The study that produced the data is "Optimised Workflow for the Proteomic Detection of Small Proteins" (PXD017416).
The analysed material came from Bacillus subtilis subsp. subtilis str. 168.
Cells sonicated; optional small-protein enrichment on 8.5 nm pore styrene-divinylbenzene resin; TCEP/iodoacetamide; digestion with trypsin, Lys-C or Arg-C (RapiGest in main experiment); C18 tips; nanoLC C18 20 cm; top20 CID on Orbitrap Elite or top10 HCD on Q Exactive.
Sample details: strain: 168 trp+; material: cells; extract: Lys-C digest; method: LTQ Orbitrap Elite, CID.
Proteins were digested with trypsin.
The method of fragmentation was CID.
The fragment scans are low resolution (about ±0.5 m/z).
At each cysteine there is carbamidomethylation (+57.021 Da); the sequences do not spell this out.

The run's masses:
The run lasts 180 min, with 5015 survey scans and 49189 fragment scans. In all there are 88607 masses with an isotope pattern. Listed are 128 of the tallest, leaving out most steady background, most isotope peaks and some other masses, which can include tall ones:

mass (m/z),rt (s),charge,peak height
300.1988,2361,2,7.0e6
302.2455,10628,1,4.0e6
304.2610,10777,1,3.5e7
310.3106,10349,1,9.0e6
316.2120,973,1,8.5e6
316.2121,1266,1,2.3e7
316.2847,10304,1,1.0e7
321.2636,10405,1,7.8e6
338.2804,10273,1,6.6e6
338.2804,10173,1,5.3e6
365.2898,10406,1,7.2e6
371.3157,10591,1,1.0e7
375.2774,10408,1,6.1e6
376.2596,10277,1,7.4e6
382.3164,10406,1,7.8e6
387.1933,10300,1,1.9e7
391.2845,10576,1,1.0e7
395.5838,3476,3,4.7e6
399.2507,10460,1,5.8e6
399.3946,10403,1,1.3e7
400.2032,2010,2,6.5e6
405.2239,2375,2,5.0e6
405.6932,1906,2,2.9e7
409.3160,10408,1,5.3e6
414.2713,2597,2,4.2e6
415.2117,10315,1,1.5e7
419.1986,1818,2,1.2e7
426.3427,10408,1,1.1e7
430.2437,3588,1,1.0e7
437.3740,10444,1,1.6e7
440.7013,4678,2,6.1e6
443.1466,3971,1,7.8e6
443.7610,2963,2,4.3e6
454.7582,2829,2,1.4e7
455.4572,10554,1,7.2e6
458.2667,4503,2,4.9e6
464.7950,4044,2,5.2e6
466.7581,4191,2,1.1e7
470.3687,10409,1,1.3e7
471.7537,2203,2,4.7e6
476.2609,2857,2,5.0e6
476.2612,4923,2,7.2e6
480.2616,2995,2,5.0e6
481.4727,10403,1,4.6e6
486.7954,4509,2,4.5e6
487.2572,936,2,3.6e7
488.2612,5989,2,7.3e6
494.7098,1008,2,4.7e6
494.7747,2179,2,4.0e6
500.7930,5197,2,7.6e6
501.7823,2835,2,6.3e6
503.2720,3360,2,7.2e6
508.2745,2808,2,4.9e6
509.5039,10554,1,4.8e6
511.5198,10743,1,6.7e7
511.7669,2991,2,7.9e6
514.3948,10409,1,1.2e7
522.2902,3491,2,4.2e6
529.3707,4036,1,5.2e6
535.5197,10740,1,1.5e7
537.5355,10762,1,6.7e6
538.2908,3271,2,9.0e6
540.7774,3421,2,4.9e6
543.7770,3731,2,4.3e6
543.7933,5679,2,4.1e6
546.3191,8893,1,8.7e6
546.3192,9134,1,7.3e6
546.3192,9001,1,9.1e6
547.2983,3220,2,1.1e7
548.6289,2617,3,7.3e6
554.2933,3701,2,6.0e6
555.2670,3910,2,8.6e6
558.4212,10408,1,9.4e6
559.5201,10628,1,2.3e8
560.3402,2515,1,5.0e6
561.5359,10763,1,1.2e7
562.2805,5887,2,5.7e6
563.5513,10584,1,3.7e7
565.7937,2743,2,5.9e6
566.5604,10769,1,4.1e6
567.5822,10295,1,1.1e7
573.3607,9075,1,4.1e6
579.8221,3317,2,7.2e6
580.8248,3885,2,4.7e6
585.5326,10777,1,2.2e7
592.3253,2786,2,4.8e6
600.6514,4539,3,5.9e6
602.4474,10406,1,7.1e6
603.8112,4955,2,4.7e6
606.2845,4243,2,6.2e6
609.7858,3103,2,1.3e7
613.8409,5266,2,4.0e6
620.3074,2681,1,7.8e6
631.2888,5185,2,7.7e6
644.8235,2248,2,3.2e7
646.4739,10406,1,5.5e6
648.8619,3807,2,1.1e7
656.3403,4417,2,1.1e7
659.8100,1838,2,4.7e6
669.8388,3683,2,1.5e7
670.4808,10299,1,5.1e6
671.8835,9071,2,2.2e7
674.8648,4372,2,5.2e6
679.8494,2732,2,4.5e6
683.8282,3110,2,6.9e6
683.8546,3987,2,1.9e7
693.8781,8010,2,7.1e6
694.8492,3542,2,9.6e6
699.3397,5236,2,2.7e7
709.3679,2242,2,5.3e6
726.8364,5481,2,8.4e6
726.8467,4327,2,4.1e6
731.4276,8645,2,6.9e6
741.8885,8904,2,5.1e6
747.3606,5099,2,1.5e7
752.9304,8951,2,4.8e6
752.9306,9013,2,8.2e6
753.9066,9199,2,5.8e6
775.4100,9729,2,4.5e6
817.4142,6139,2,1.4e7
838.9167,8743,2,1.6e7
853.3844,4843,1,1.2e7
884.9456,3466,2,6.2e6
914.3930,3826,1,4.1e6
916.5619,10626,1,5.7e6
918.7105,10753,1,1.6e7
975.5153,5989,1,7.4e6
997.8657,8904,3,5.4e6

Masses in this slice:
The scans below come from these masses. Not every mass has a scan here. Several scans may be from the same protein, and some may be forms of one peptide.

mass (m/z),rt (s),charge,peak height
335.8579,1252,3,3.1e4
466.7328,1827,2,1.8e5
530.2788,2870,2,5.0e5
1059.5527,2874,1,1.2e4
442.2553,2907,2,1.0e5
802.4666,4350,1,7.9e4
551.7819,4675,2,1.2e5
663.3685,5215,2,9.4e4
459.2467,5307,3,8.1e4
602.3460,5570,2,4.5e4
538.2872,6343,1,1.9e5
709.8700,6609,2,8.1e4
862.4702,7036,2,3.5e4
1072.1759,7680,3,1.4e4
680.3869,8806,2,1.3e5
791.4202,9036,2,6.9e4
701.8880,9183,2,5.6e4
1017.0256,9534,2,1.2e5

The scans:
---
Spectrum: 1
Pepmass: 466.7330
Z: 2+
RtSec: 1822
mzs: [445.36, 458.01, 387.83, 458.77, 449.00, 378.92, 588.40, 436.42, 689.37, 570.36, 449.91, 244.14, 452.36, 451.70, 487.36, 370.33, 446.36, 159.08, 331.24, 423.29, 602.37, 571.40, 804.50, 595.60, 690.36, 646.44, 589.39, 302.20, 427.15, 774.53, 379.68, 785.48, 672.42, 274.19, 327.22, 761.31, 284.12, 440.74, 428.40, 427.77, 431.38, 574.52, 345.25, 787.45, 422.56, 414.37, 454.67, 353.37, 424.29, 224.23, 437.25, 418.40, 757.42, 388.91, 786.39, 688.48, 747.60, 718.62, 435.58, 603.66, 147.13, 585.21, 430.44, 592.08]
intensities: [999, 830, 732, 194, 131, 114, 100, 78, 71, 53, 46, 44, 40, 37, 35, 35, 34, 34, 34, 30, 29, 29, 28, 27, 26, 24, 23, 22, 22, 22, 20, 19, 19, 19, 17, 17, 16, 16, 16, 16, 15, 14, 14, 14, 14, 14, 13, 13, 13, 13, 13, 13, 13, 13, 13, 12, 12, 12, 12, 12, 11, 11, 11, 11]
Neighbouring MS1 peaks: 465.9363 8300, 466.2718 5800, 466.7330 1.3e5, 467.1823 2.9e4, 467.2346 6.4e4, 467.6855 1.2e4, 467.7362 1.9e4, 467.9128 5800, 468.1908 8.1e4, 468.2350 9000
Best candidate: [Carbamyl]-DWTRSPK - probable, 85%
Protein: D-alanine--D-alanine ligase (ddl, P96612)
Fragment matches: y3 (331.24); y6-H2O^2 (378.92); y6^2 (387.83); precursor-H2O^2 (458.01); y4 (487.36); y5-H2O (570.36); y5 (588.40); y5 13C (589.39); b4 (602.37); b5 (689.37); b5 13C (690.36); y6 (774.53)

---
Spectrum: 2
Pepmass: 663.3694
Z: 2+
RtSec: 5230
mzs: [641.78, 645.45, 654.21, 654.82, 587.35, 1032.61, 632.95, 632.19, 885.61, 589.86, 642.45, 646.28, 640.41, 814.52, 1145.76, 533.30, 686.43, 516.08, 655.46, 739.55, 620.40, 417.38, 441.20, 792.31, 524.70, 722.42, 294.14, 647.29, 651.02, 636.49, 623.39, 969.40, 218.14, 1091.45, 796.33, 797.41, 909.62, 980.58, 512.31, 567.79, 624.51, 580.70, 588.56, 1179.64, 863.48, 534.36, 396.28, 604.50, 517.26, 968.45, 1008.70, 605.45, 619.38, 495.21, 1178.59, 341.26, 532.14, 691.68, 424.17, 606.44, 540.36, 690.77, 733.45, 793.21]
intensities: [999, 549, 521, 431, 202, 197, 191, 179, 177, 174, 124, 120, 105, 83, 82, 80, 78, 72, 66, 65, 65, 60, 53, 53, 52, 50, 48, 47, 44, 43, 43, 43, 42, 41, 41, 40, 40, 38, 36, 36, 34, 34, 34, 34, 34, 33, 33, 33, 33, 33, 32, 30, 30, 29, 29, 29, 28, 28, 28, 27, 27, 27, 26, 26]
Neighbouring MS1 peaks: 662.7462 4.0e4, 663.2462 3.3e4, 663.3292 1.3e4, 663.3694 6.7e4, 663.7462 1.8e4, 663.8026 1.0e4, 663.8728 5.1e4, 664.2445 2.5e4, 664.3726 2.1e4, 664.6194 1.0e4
Best candidate: [Carbamyl]-HLFAQVGLAQAK - probable, 85%
Protein: D-alanine--D-alanine ligase (ddl, P96612)
Fragment matches: y2 (218.14); b2 (294.14); y4 (417.38); b3 (441.20); b4 (512.31); y6 (587.35); b5-NH3 (623.39); b5 (640.41); precursor-H2O^2 (654.21); y7 (686.43); b6-NH3 (722.42); b6 (739.55); y8 (814.52); y9 (885.61); b8 (909.62); b9 (980.58); y10 (1032.61); y11 (1145.76); b11 (1179.64)

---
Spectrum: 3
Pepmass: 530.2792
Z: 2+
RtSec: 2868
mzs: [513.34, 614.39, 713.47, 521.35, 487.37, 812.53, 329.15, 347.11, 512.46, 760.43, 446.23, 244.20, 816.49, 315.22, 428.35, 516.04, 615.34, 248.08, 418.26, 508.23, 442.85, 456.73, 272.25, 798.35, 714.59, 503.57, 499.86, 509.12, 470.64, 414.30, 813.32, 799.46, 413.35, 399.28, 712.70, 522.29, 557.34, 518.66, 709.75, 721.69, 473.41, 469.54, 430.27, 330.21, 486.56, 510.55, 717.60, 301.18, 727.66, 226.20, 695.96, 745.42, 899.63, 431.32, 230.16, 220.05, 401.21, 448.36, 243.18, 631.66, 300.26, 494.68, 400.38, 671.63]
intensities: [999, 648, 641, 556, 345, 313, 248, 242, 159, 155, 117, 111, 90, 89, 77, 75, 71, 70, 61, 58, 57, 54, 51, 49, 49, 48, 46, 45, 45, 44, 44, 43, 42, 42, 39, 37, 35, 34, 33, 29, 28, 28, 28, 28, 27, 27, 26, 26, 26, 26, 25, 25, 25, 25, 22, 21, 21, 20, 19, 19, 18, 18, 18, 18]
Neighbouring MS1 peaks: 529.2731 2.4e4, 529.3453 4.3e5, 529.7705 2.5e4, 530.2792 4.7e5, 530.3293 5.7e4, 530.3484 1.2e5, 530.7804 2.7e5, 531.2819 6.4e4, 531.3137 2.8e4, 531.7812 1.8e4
Best candidate: CSVVGEIAPK - confident, 99%
Protein: D-alanine--D-alanine ligase (ddl, P96612)
Fragment matches: a2 (220.05); y2-H2O (226.20); b2-H2O (230.16); y2 (244.20); b2 (248.08); y3 (315.22); b3-H2O (329.15); b3 (347.11); a4 (418.26); y4 (428.35); b4 (446.23); precursor-H2O^2 (521.35); y5 (557.34); y6 (614.39); y6 13C (615.34); y7 (713.47); y7 13C (714.59); b7 (745.42); b8-H2O (798.35); y8 (812.53); b8 (816.49); y9 (899.63)

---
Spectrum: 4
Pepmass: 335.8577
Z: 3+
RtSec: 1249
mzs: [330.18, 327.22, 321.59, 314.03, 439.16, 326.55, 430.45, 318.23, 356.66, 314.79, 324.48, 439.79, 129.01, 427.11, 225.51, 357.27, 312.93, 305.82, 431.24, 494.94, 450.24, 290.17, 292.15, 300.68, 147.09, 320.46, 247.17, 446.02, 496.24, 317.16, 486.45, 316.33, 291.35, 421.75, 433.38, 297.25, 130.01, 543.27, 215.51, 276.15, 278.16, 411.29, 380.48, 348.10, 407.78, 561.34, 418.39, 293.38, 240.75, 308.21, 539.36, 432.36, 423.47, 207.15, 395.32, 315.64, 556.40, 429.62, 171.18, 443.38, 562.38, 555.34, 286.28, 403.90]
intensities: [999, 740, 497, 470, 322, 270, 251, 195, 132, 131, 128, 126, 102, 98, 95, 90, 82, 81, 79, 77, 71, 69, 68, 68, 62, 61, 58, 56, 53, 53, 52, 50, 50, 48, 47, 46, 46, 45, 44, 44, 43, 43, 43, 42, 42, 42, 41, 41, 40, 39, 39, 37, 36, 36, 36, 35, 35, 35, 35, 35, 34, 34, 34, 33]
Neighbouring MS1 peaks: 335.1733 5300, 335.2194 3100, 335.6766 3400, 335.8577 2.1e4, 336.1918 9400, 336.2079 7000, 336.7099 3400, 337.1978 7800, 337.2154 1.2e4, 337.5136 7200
Best candidate: [Carbamyl]-RNLERFK - probable, 85%
Protein: Adenylosuccinate lyase (purB, P12047)
Fragment matches: y1-H2O (129.01); y1 (147.09); y3^2 or y5-H2O^3 (225.51); b2 (314.03); precursor-H2O^3 (330.18); b5^2 (356.66); b3 (427.11); b6^2 (430.45); y3 (450.24)

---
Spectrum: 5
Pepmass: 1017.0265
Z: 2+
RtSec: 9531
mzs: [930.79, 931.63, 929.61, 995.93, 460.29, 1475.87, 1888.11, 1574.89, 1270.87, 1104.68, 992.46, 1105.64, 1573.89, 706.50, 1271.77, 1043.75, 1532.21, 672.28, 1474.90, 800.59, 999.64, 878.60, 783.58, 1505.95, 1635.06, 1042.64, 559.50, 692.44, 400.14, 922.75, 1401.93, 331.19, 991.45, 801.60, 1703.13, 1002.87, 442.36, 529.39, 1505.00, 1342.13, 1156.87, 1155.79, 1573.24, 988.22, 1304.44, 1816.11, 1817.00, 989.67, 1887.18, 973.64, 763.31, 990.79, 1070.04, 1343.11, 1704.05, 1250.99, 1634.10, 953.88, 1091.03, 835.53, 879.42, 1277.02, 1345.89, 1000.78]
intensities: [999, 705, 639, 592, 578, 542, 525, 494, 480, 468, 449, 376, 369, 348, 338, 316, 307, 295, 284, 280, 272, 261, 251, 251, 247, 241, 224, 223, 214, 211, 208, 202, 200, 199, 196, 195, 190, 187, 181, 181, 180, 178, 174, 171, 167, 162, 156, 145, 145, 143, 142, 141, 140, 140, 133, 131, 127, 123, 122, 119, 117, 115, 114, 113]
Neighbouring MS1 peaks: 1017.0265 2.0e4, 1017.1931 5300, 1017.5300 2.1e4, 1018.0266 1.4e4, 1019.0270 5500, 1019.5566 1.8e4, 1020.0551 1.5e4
Best candidate: [Carbamyl]-EAGVEYADLIEQLVELAK - probable, 90%
Protein: D-alanine--D-alanine ligase (ddl, P96612)
Fragment matches: y3 (331.19); b4 (400.14); y4-H2O (442.36); y4 (460.29); b5 (529.39); y5 (559.50); b6 (692.44); b7 (763.31); y7-NH3 (783.58); y7 (800.59); b8 (878.60); b8 13C (879.42); y8 (929.61); b9-H2O (973.64); b9 (991.45); y9 (1042.64); b10 (1104.68); b10 13C (1105.64); y10 (1155.79); y11 (1270.87); y11 13C (1271.77); b13 (1474.90); y13 (1505.00); b14 (1573.89); y14 (1634.10); b15 (1703.13); b15 13C (1704.05); b16 (1816.11); b16 13C (1817.00); b17 (1887.18)

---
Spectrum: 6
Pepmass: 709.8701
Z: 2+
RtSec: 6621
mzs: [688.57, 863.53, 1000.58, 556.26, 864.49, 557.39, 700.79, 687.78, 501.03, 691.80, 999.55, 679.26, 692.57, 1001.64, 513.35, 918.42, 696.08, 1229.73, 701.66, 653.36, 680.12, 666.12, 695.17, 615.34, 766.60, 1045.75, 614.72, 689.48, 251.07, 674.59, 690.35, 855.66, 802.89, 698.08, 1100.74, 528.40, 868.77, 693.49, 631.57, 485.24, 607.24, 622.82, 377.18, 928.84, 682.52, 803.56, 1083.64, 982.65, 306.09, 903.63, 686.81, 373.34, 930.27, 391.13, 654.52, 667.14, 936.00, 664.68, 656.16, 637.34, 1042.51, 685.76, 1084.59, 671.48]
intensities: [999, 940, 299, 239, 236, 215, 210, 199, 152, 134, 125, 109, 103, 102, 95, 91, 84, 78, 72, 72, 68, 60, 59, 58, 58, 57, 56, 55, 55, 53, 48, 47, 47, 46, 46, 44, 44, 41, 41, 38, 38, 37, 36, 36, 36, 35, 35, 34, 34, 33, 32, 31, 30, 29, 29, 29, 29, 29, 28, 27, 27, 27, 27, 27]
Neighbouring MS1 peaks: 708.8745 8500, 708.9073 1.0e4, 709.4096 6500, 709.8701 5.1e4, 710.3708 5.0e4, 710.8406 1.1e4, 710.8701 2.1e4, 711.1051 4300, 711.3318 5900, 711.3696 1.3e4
Best candidate: [Carbamyl]-FDIHPIYITEK - probable, 85%
Protein: D-alanine--D-alanine ligase (ddl, P96612)
Fragment matches: b2 (306.09); y3 (377.18); y8^2 (501.03); b4 (556.26); precursor-H2O^2 (700.79); y7 (863.53); y7 13C (864.49); y8-H2O (982.65); y8 (1000.58); y8 13C (1001.64); b8 (1042.51)

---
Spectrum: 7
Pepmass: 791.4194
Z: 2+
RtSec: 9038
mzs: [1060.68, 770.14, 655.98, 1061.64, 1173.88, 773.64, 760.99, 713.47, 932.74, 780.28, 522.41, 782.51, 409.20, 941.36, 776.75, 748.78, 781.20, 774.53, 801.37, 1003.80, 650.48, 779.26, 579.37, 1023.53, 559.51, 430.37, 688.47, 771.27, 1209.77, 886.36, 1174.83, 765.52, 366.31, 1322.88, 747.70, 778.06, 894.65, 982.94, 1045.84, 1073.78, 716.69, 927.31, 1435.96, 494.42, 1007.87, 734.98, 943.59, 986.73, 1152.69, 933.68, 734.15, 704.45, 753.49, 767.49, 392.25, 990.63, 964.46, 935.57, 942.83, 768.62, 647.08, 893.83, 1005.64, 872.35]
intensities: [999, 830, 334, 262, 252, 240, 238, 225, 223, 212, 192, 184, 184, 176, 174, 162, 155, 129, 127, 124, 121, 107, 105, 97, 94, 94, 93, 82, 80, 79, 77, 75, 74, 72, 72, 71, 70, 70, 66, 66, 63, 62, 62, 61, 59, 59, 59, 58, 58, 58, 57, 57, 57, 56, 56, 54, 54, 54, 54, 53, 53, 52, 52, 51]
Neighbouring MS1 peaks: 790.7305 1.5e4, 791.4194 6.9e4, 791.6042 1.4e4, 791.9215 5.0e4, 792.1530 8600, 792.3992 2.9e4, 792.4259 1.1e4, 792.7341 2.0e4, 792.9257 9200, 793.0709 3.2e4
Best candidate: [Carbamyl]-LDHLGAMLEEGILK - probable, 85%
Protein: Glutamate-1-semialdehyde 2,1-aminomutase 2 (gsaB, P71084)
Fragment matches: b3 (409.20); y4 (430.37); a4 (494.42); b4 (522.41); y5 (559.51); b5 (579.37); b6 (650.48); y12^2 (655.98); y6 (688.47); y13^2 (713.47); a7 (753.49); precursor-H2O^2 (782.51); y7 (801.37); b8 (894.65); y8 (932.74); y8 13C (933.68); y9-NH3 (986.73); y9 (1003.80); b9-H2O (1005.64); b9 (1023.53); y10 (1060.68); y10 13C (1061.64); b10 (1152.69); y11 (1173.88); y11 13C (1174.83); b11 (1209.77); b12 (1322.88); b13 (1435.96)

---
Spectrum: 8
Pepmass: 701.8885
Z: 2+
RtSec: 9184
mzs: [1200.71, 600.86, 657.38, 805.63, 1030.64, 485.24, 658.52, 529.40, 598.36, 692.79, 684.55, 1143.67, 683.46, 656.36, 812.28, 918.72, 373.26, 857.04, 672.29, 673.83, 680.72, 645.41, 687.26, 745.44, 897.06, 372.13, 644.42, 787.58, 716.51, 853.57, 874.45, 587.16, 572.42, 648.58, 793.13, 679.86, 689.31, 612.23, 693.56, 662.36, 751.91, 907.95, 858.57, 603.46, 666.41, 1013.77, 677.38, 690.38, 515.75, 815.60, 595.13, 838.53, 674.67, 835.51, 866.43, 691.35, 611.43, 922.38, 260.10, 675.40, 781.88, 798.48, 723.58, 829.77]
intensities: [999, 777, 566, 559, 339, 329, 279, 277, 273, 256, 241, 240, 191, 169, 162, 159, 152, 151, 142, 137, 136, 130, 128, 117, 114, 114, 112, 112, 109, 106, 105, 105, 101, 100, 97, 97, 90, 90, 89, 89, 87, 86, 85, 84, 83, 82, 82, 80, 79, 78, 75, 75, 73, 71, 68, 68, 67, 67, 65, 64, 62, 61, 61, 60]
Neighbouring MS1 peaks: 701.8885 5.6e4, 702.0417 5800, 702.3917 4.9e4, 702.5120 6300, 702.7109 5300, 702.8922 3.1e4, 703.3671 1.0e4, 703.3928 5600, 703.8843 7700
Best candidate: unknown

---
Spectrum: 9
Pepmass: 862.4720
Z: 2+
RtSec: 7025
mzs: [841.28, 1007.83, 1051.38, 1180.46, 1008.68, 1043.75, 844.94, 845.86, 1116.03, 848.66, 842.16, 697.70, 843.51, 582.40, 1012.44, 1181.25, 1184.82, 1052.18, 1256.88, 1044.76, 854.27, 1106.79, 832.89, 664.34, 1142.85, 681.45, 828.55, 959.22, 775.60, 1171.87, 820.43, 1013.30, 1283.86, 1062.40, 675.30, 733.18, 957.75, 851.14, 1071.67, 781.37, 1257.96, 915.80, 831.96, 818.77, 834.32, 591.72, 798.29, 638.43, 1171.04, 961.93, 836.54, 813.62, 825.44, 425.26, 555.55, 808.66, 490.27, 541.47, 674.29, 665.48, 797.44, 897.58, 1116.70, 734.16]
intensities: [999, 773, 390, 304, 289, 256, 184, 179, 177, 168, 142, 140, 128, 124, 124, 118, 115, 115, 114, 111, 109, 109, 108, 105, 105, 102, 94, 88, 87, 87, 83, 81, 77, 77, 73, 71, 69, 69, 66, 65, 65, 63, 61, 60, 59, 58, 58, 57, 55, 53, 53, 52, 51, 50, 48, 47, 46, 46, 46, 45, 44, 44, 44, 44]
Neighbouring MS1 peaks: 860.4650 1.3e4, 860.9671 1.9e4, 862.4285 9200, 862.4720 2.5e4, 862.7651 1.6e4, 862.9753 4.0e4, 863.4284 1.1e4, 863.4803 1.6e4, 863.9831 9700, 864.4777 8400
Best candidate: [Carbamyl]-SAEHNVSLQTALAVIK - probable, 85%
Protein: D-alanine--D-alanine ligase (ddl, P96612)
Fragment matches: b5 (582.40); b6-NH3 (664.34); b6-NH3 13C (665.48); b6 (681.45); y13^2 or y7-H2O (697.70); y8 (843.51); y10 (1043.75); y10 13C (1044.76); y11 (1142.85); y12 (1256.88); y12 13C (1257.96)

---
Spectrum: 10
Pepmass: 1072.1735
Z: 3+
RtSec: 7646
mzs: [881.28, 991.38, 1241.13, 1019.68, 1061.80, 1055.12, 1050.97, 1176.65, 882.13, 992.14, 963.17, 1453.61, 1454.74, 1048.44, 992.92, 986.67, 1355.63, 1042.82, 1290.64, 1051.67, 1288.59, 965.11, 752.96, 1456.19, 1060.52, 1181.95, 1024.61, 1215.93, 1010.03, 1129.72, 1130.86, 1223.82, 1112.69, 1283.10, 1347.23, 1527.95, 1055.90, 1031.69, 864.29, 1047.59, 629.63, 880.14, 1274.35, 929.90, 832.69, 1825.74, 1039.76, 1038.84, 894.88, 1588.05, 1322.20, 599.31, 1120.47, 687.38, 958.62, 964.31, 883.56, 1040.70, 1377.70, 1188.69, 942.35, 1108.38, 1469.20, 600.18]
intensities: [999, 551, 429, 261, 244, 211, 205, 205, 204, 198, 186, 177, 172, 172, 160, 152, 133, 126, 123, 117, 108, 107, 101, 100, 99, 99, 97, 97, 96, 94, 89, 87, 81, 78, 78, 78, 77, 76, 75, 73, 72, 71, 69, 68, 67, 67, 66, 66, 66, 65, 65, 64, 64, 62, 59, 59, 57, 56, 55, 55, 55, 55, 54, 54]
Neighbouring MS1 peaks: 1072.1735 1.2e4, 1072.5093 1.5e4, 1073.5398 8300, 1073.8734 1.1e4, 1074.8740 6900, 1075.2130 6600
Best candidate: ESCEEVEQELGYPCFVKPAN[Deamidated]LGSSVGISK - likely, 65%
Protein: D-alanine--D-alanine ligase (ddl, P96612), if the peptide is right
Fragment matches: y15^2 (752.96); y17^2 (881.28); y18^2 (963.17); b8 (991.38); b17^2 (1042.82); y20^2 (1048.44); y21^2 or y12-H2O (1112.69); b9 (1120.47); y22^2 (1176.65); y23^2 or b21^2 (1241.13); b11 or y24^2 (1290.64); y25^2 (1355.63); b12 (1453.61); b12 13C (1454.74)

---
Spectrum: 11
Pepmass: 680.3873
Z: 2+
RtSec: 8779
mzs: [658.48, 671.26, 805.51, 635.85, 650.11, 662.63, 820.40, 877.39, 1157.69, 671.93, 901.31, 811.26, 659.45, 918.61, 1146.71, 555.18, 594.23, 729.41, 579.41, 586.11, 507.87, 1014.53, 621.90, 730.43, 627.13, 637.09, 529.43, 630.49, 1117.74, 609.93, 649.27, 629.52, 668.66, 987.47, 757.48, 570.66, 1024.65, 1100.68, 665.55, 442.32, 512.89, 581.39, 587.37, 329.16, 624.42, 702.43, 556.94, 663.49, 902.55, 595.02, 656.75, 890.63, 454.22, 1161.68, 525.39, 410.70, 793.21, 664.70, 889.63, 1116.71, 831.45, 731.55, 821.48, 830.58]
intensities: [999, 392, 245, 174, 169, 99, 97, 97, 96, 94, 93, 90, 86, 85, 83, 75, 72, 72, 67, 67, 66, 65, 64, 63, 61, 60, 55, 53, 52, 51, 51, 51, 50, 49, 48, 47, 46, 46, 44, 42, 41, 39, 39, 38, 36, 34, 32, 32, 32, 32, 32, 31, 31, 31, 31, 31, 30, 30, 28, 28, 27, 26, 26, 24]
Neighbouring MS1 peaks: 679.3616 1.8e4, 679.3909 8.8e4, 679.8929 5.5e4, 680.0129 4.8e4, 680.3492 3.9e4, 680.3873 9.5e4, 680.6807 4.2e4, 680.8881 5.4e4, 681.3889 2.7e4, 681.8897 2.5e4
Best candidate: NVDLIFERLGLA - confident, 99%
Protein: Adenylosuccinate lyase (purB, P12047)
Fragment matches: b3 (329.16); b4 (442.32); y5 (529.43); b11^2 (635.85); y6 (658.48); y6 13C (659.45); precursor-H2O^2 (671.26); b6 (702.43); y7 (805.51); b7 (831.45); y8 (918.61); b9 (1100.68); y10 (1146.71); b10 (1157.69)

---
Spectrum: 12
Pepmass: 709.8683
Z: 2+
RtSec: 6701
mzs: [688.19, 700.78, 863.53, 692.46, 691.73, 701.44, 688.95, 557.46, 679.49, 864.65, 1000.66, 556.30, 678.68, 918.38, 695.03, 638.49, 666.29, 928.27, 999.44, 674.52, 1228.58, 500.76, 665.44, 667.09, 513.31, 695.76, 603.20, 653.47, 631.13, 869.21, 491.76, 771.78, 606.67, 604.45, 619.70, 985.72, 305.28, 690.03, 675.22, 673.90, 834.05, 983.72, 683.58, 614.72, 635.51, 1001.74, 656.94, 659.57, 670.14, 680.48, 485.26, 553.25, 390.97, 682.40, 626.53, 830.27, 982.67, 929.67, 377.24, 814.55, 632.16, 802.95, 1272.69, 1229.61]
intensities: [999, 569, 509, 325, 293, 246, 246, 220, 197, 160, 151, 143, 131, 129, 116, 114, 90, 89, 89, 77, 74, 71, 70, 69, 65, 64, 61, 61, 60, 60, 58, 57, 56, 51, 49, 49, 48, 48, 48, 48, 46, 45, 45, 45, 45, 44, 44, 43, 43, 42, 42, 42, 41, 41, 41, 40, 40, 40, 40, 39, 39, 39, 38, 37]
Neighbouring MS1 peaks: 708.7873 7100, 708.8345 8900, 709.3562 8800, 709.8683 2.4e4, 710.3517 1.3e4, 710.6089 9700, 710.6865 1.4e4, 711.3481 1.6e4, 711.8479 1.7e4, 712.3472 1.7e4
Same precursor as scan 6. Shared peaks include that scan's b4, y3, y7 and y8.
Best candidate: [Carbamyl]-FDIHPIYITEK - probable, 85%
Protein: D-alanine--D-alanine ligase (ddl, P96612)
Fragment matches: y3 (377.24); b4 (556.30); y9^2 (557.46); precursor-H2O^2 (700.78); y7 (863.53); y7 13C (864.65); b7 (929.67); y8-H2O (982.67); y8 (1000.66); y8 13C (1001.74); y10 (1228.58); y10 13C (1229.61); b10 (1272.69)

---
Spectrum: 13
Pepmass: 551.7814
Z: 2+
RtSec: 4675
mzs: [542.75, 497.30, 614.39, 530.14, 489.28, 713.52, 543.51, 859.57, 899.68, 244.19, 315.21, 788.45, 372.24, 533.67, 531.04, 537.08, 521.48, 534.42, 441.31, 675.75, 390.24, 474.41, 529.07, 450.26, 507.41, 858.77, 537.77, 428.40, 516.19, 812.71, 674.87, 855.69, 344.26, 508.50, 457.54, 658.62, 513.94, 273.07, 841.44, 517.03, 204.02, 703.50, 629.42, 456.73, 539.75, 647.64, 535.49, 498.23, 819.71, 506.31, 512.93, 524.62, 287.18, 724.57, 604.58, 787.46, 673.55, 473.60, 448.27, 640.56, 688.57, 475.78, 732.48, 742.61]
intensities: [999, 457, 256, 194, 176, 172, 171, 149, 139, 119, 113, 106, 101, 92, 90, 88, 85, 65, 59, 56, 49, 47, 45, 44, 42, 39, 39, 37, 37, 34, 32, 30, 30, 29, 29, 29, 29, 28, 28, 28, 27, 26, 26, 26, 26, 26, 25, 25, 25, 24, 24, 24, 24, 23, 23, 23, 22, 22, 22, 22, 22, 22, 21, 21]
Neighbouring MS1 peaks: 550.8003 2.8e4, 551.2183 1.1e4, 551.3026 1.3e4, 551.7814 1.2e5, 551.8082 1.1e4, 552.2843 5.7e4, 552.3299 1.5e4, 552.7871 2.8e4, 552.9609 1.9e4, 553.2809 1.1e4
Compared with scan 3, this peptide measures about 43.00 Da heavier. Shared peaks include that scan's y2, y3, y4, y6, y7 and y9. Moved by the same mass: that scan's b3 to 390.24, b4 to 489.28, b7 to 788.45, b8 to 859.57.
Best candidate: [Carbamyl]-CSVVGEIAPK - probable, 90%
Protein: D-alanine--D-alanine ligase (ddl, P96612)
Fragment matches: y2 (244.19); b2-H2O (273.07); y3 (315.21); b3-H2O (372.24); b3 (390.24); y4 (428.40); b4 (489.28); precursor-H2O^2 (542.75); y6 (614.39); y7 (713.52); b7 (788.45); b8-H2O (841.44); b8 (859.57); y9 (899.68)

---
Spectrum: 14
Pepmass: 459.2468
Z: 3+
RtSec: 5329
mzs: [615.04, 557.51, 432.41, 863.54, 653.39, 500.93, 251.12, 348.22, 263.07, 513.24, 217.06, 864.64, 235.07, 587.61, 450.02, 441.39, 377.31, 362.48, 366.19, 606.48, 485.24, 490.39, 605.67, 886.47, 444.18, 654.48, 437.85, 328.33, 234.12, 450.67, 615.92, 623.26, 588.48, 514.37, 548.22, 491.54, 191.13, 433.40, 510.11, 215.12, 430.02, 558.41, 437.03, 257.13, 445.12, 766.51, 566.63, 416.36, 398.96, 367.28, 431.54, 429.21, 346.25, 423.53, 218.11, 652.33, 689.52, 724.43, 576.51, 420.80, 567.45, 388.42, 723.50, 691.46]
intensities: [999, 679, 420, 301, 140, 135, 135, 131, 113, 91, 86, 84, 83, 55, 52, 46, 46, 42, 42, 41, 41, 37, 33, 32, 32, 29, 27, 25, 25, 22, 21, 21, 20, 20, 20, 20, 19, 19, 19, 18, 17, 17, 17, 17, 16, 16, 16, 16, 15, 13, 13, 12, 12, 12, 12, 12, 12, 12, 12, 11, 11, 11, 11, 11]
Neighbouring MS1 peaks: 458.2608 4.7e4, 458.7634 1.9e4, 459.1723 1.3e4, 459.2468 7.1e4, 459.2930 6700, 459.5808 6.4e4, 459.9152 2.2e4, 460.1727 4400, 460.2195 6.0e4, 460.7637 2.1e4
Compared with scan 12, this peptide measures about 43.00 Da lighter. Shared peaks include scan 12's y3, y7 and y9^2. Moved by the same mass: that scan's b4 to 513.24, b7 to 886.47.
Best candidate: FDIHPIYITEK - confident, 99%
Protein: D-alanine--D-alanine ligase (ddl, P96612)
Fragment matches: a2 (235.07); b2 (263.07); a3 (348.22); b6^2 (362.48); y3 (377.31); y7^2 (432.41); a4 (485.24); y4 (490.39); y8^2 (500.93); b4 (513.24); b4 13C (514.37); y9^2 (557.51); y10^2 (615.04); y5 (653.39); y5 13C (654.48); y7 (863.54); y7 13C (864.64); b7 (886.47)

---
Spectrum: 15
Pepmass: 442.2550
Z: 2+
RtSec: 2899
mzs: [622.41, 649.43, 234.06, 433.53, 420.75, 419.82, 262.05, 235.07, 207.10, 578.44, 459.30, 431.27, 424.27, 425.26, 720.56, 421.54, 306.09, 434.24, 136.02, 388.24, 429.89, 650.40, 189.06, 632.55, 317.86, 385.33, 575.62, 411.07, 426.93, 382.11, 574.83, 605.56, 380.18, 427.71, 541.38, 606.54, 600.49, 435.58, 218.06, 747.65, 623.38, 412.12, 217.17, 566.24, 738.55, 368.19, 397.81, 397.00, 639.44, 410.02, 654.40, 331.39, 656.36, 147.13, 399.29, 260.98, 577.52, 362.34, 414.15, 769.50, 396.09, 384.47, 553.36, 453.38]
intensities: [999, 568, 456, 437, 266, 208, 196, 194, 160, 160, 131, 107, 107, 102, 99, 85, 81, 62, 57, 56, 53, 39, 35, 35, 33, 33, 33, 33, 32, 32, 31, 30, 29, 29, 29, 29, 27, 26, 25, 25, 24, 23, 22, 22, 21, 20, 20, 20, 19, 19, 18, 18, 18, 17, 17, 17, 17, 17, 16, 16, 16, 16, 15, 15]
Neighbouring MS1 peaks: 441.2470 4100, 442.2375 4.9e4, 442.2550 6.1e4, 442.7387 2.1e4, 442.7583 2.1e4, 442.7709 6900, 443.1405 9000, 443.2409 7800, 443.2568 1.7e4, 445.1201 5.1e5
Best candidate: YAAFLK[Carbamyl]K - probable, 85%; YAAFLKK[Carbamyl] - unlikely, 5%
The fragments leave the site open.
Protein: D-alanine--D-alanine ligase (ddl, P96612)
Fragment matches, taking the likeliest candidate: a2 (207.10); b2-H2O (217.17); b3 (306.09); y3 (431.27); precursor-H2O^2 (433.53); b5 (566.24); y4 (578.44); y5 (649.43); y5 13C (650.40); y6 (720.56)

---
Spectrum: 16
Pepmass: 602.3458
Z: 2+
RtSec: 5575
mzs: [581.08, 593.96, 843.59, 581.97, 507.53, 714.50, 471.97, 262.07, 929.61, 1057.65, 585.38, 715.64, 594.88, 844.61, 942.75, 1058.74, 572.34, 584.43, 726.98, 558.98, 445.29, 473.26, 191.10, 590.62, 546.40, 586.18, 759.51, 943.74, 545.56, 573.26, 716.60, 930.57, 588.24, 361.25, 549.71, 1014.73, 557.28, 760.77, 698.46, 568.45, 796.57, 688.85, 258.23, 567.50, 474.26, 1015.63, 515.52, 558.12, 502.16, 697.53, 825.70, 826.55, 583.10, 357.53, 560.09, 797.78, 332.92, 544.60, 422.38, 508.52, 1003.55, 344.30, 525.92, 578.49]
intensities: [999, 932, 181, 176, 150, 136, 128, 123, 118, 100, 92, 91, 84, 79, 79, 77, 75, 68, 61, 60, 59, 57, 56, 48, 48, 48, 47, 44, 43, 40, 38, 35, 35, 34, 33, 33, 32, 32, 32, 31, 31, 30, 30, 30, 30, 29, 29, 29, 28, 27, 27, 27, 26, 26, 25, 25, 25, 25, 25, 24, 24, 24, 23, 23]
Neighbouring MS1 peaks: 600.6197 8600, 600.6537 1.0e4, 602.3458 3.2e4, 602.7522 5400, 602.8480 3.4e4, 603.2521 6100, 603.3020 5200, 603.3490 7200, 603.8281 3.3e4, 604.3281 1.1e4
Best candidate: [Carbamyl]-FAVEIRGLQK - likely, 80%
Protein: Adenylosuccinate lyase (purB, P12047), if the peptide is right
Fragment matches: b1 (191.10); y2-NH3 (258.23); b2 (262.07); b3 (361.25); y4 (445.29); y8^2 (471.97); y9^2 (507.53); y5-NH3 (584.43); b5-H2O (585.38); b5-H2O 13C (586.18); y6-NH3 (697.53); y6 (714.50); b6 (759.51); y7-NH3 (826.55); y7 (843.59); y7 13C (844.61); b8 (929.61); b8 13C (930.57); b9 (1057.65); b9 13C (1058.74)

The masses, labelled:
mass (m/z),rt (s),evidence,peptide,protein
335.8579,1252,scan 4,[Carbamyl]-RNLERFK,purB
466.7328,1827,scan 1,[Carbamyl]-DWTRSPK,ddl
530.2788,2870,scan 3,CSVVGEIAPK,ddl
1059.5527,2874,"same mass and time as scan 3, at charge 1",CSVVGEIAPK,ddl
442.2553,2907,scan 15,YAAFLK[Carbamyl]K (site uncertain),ddl
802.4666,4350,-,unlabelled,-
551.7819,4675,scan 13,[Carbamyl]-CSVVGEIAPK,ddl
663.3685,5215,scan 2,[Carbamyl]-HLFAQVGLAQAK,ddl
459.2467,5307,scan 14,FDIHPIYITEK,ddl
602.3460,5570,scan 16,[Carbamyl]-FAVEIRGLQK (uncertain),"purB, if the peptide is right"
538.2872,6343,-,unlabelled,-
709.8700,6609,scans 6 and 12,[Carbamyl]-FDIHPIYITEK,ddl
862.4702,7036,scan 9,[Carbamyl]-SAEHNVSLQTALAVIK,ddl
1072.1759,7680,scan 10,ESCEEVEQELGYPCFVKPAN[Deamidated]LGSSVGISK (uncertain),"ddl, if the peptide is right"
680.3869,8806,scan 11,NVDLIFERLGLA,purB
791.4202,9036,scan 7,[Carbamyl]-LDHLGAMLEEGILK,gsaB
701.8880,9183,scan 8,unlabelled,-
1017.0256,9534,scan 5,[Carbamyl]-EAGVEYADLIEQLVELAK,ddl

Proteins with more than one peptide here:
- Scans 1, 2, 3, 5, 6, 9, 12, 13, 14 and 15: 7 peptides of D-alanine--D-alanine ligase (ddl, P96612). These scans cover residues 6-21, 28-38, 134-159, 232-241 and 324-341 of its 354 residues. Scan 10 may belong here too.
- Scans 4 and 11: 2 peptides of Adenylosuccinate lyase (purB, P12047). These scans cover residues 163-169 and 420-431 of its 431 residues. Scan 16 may belong here too.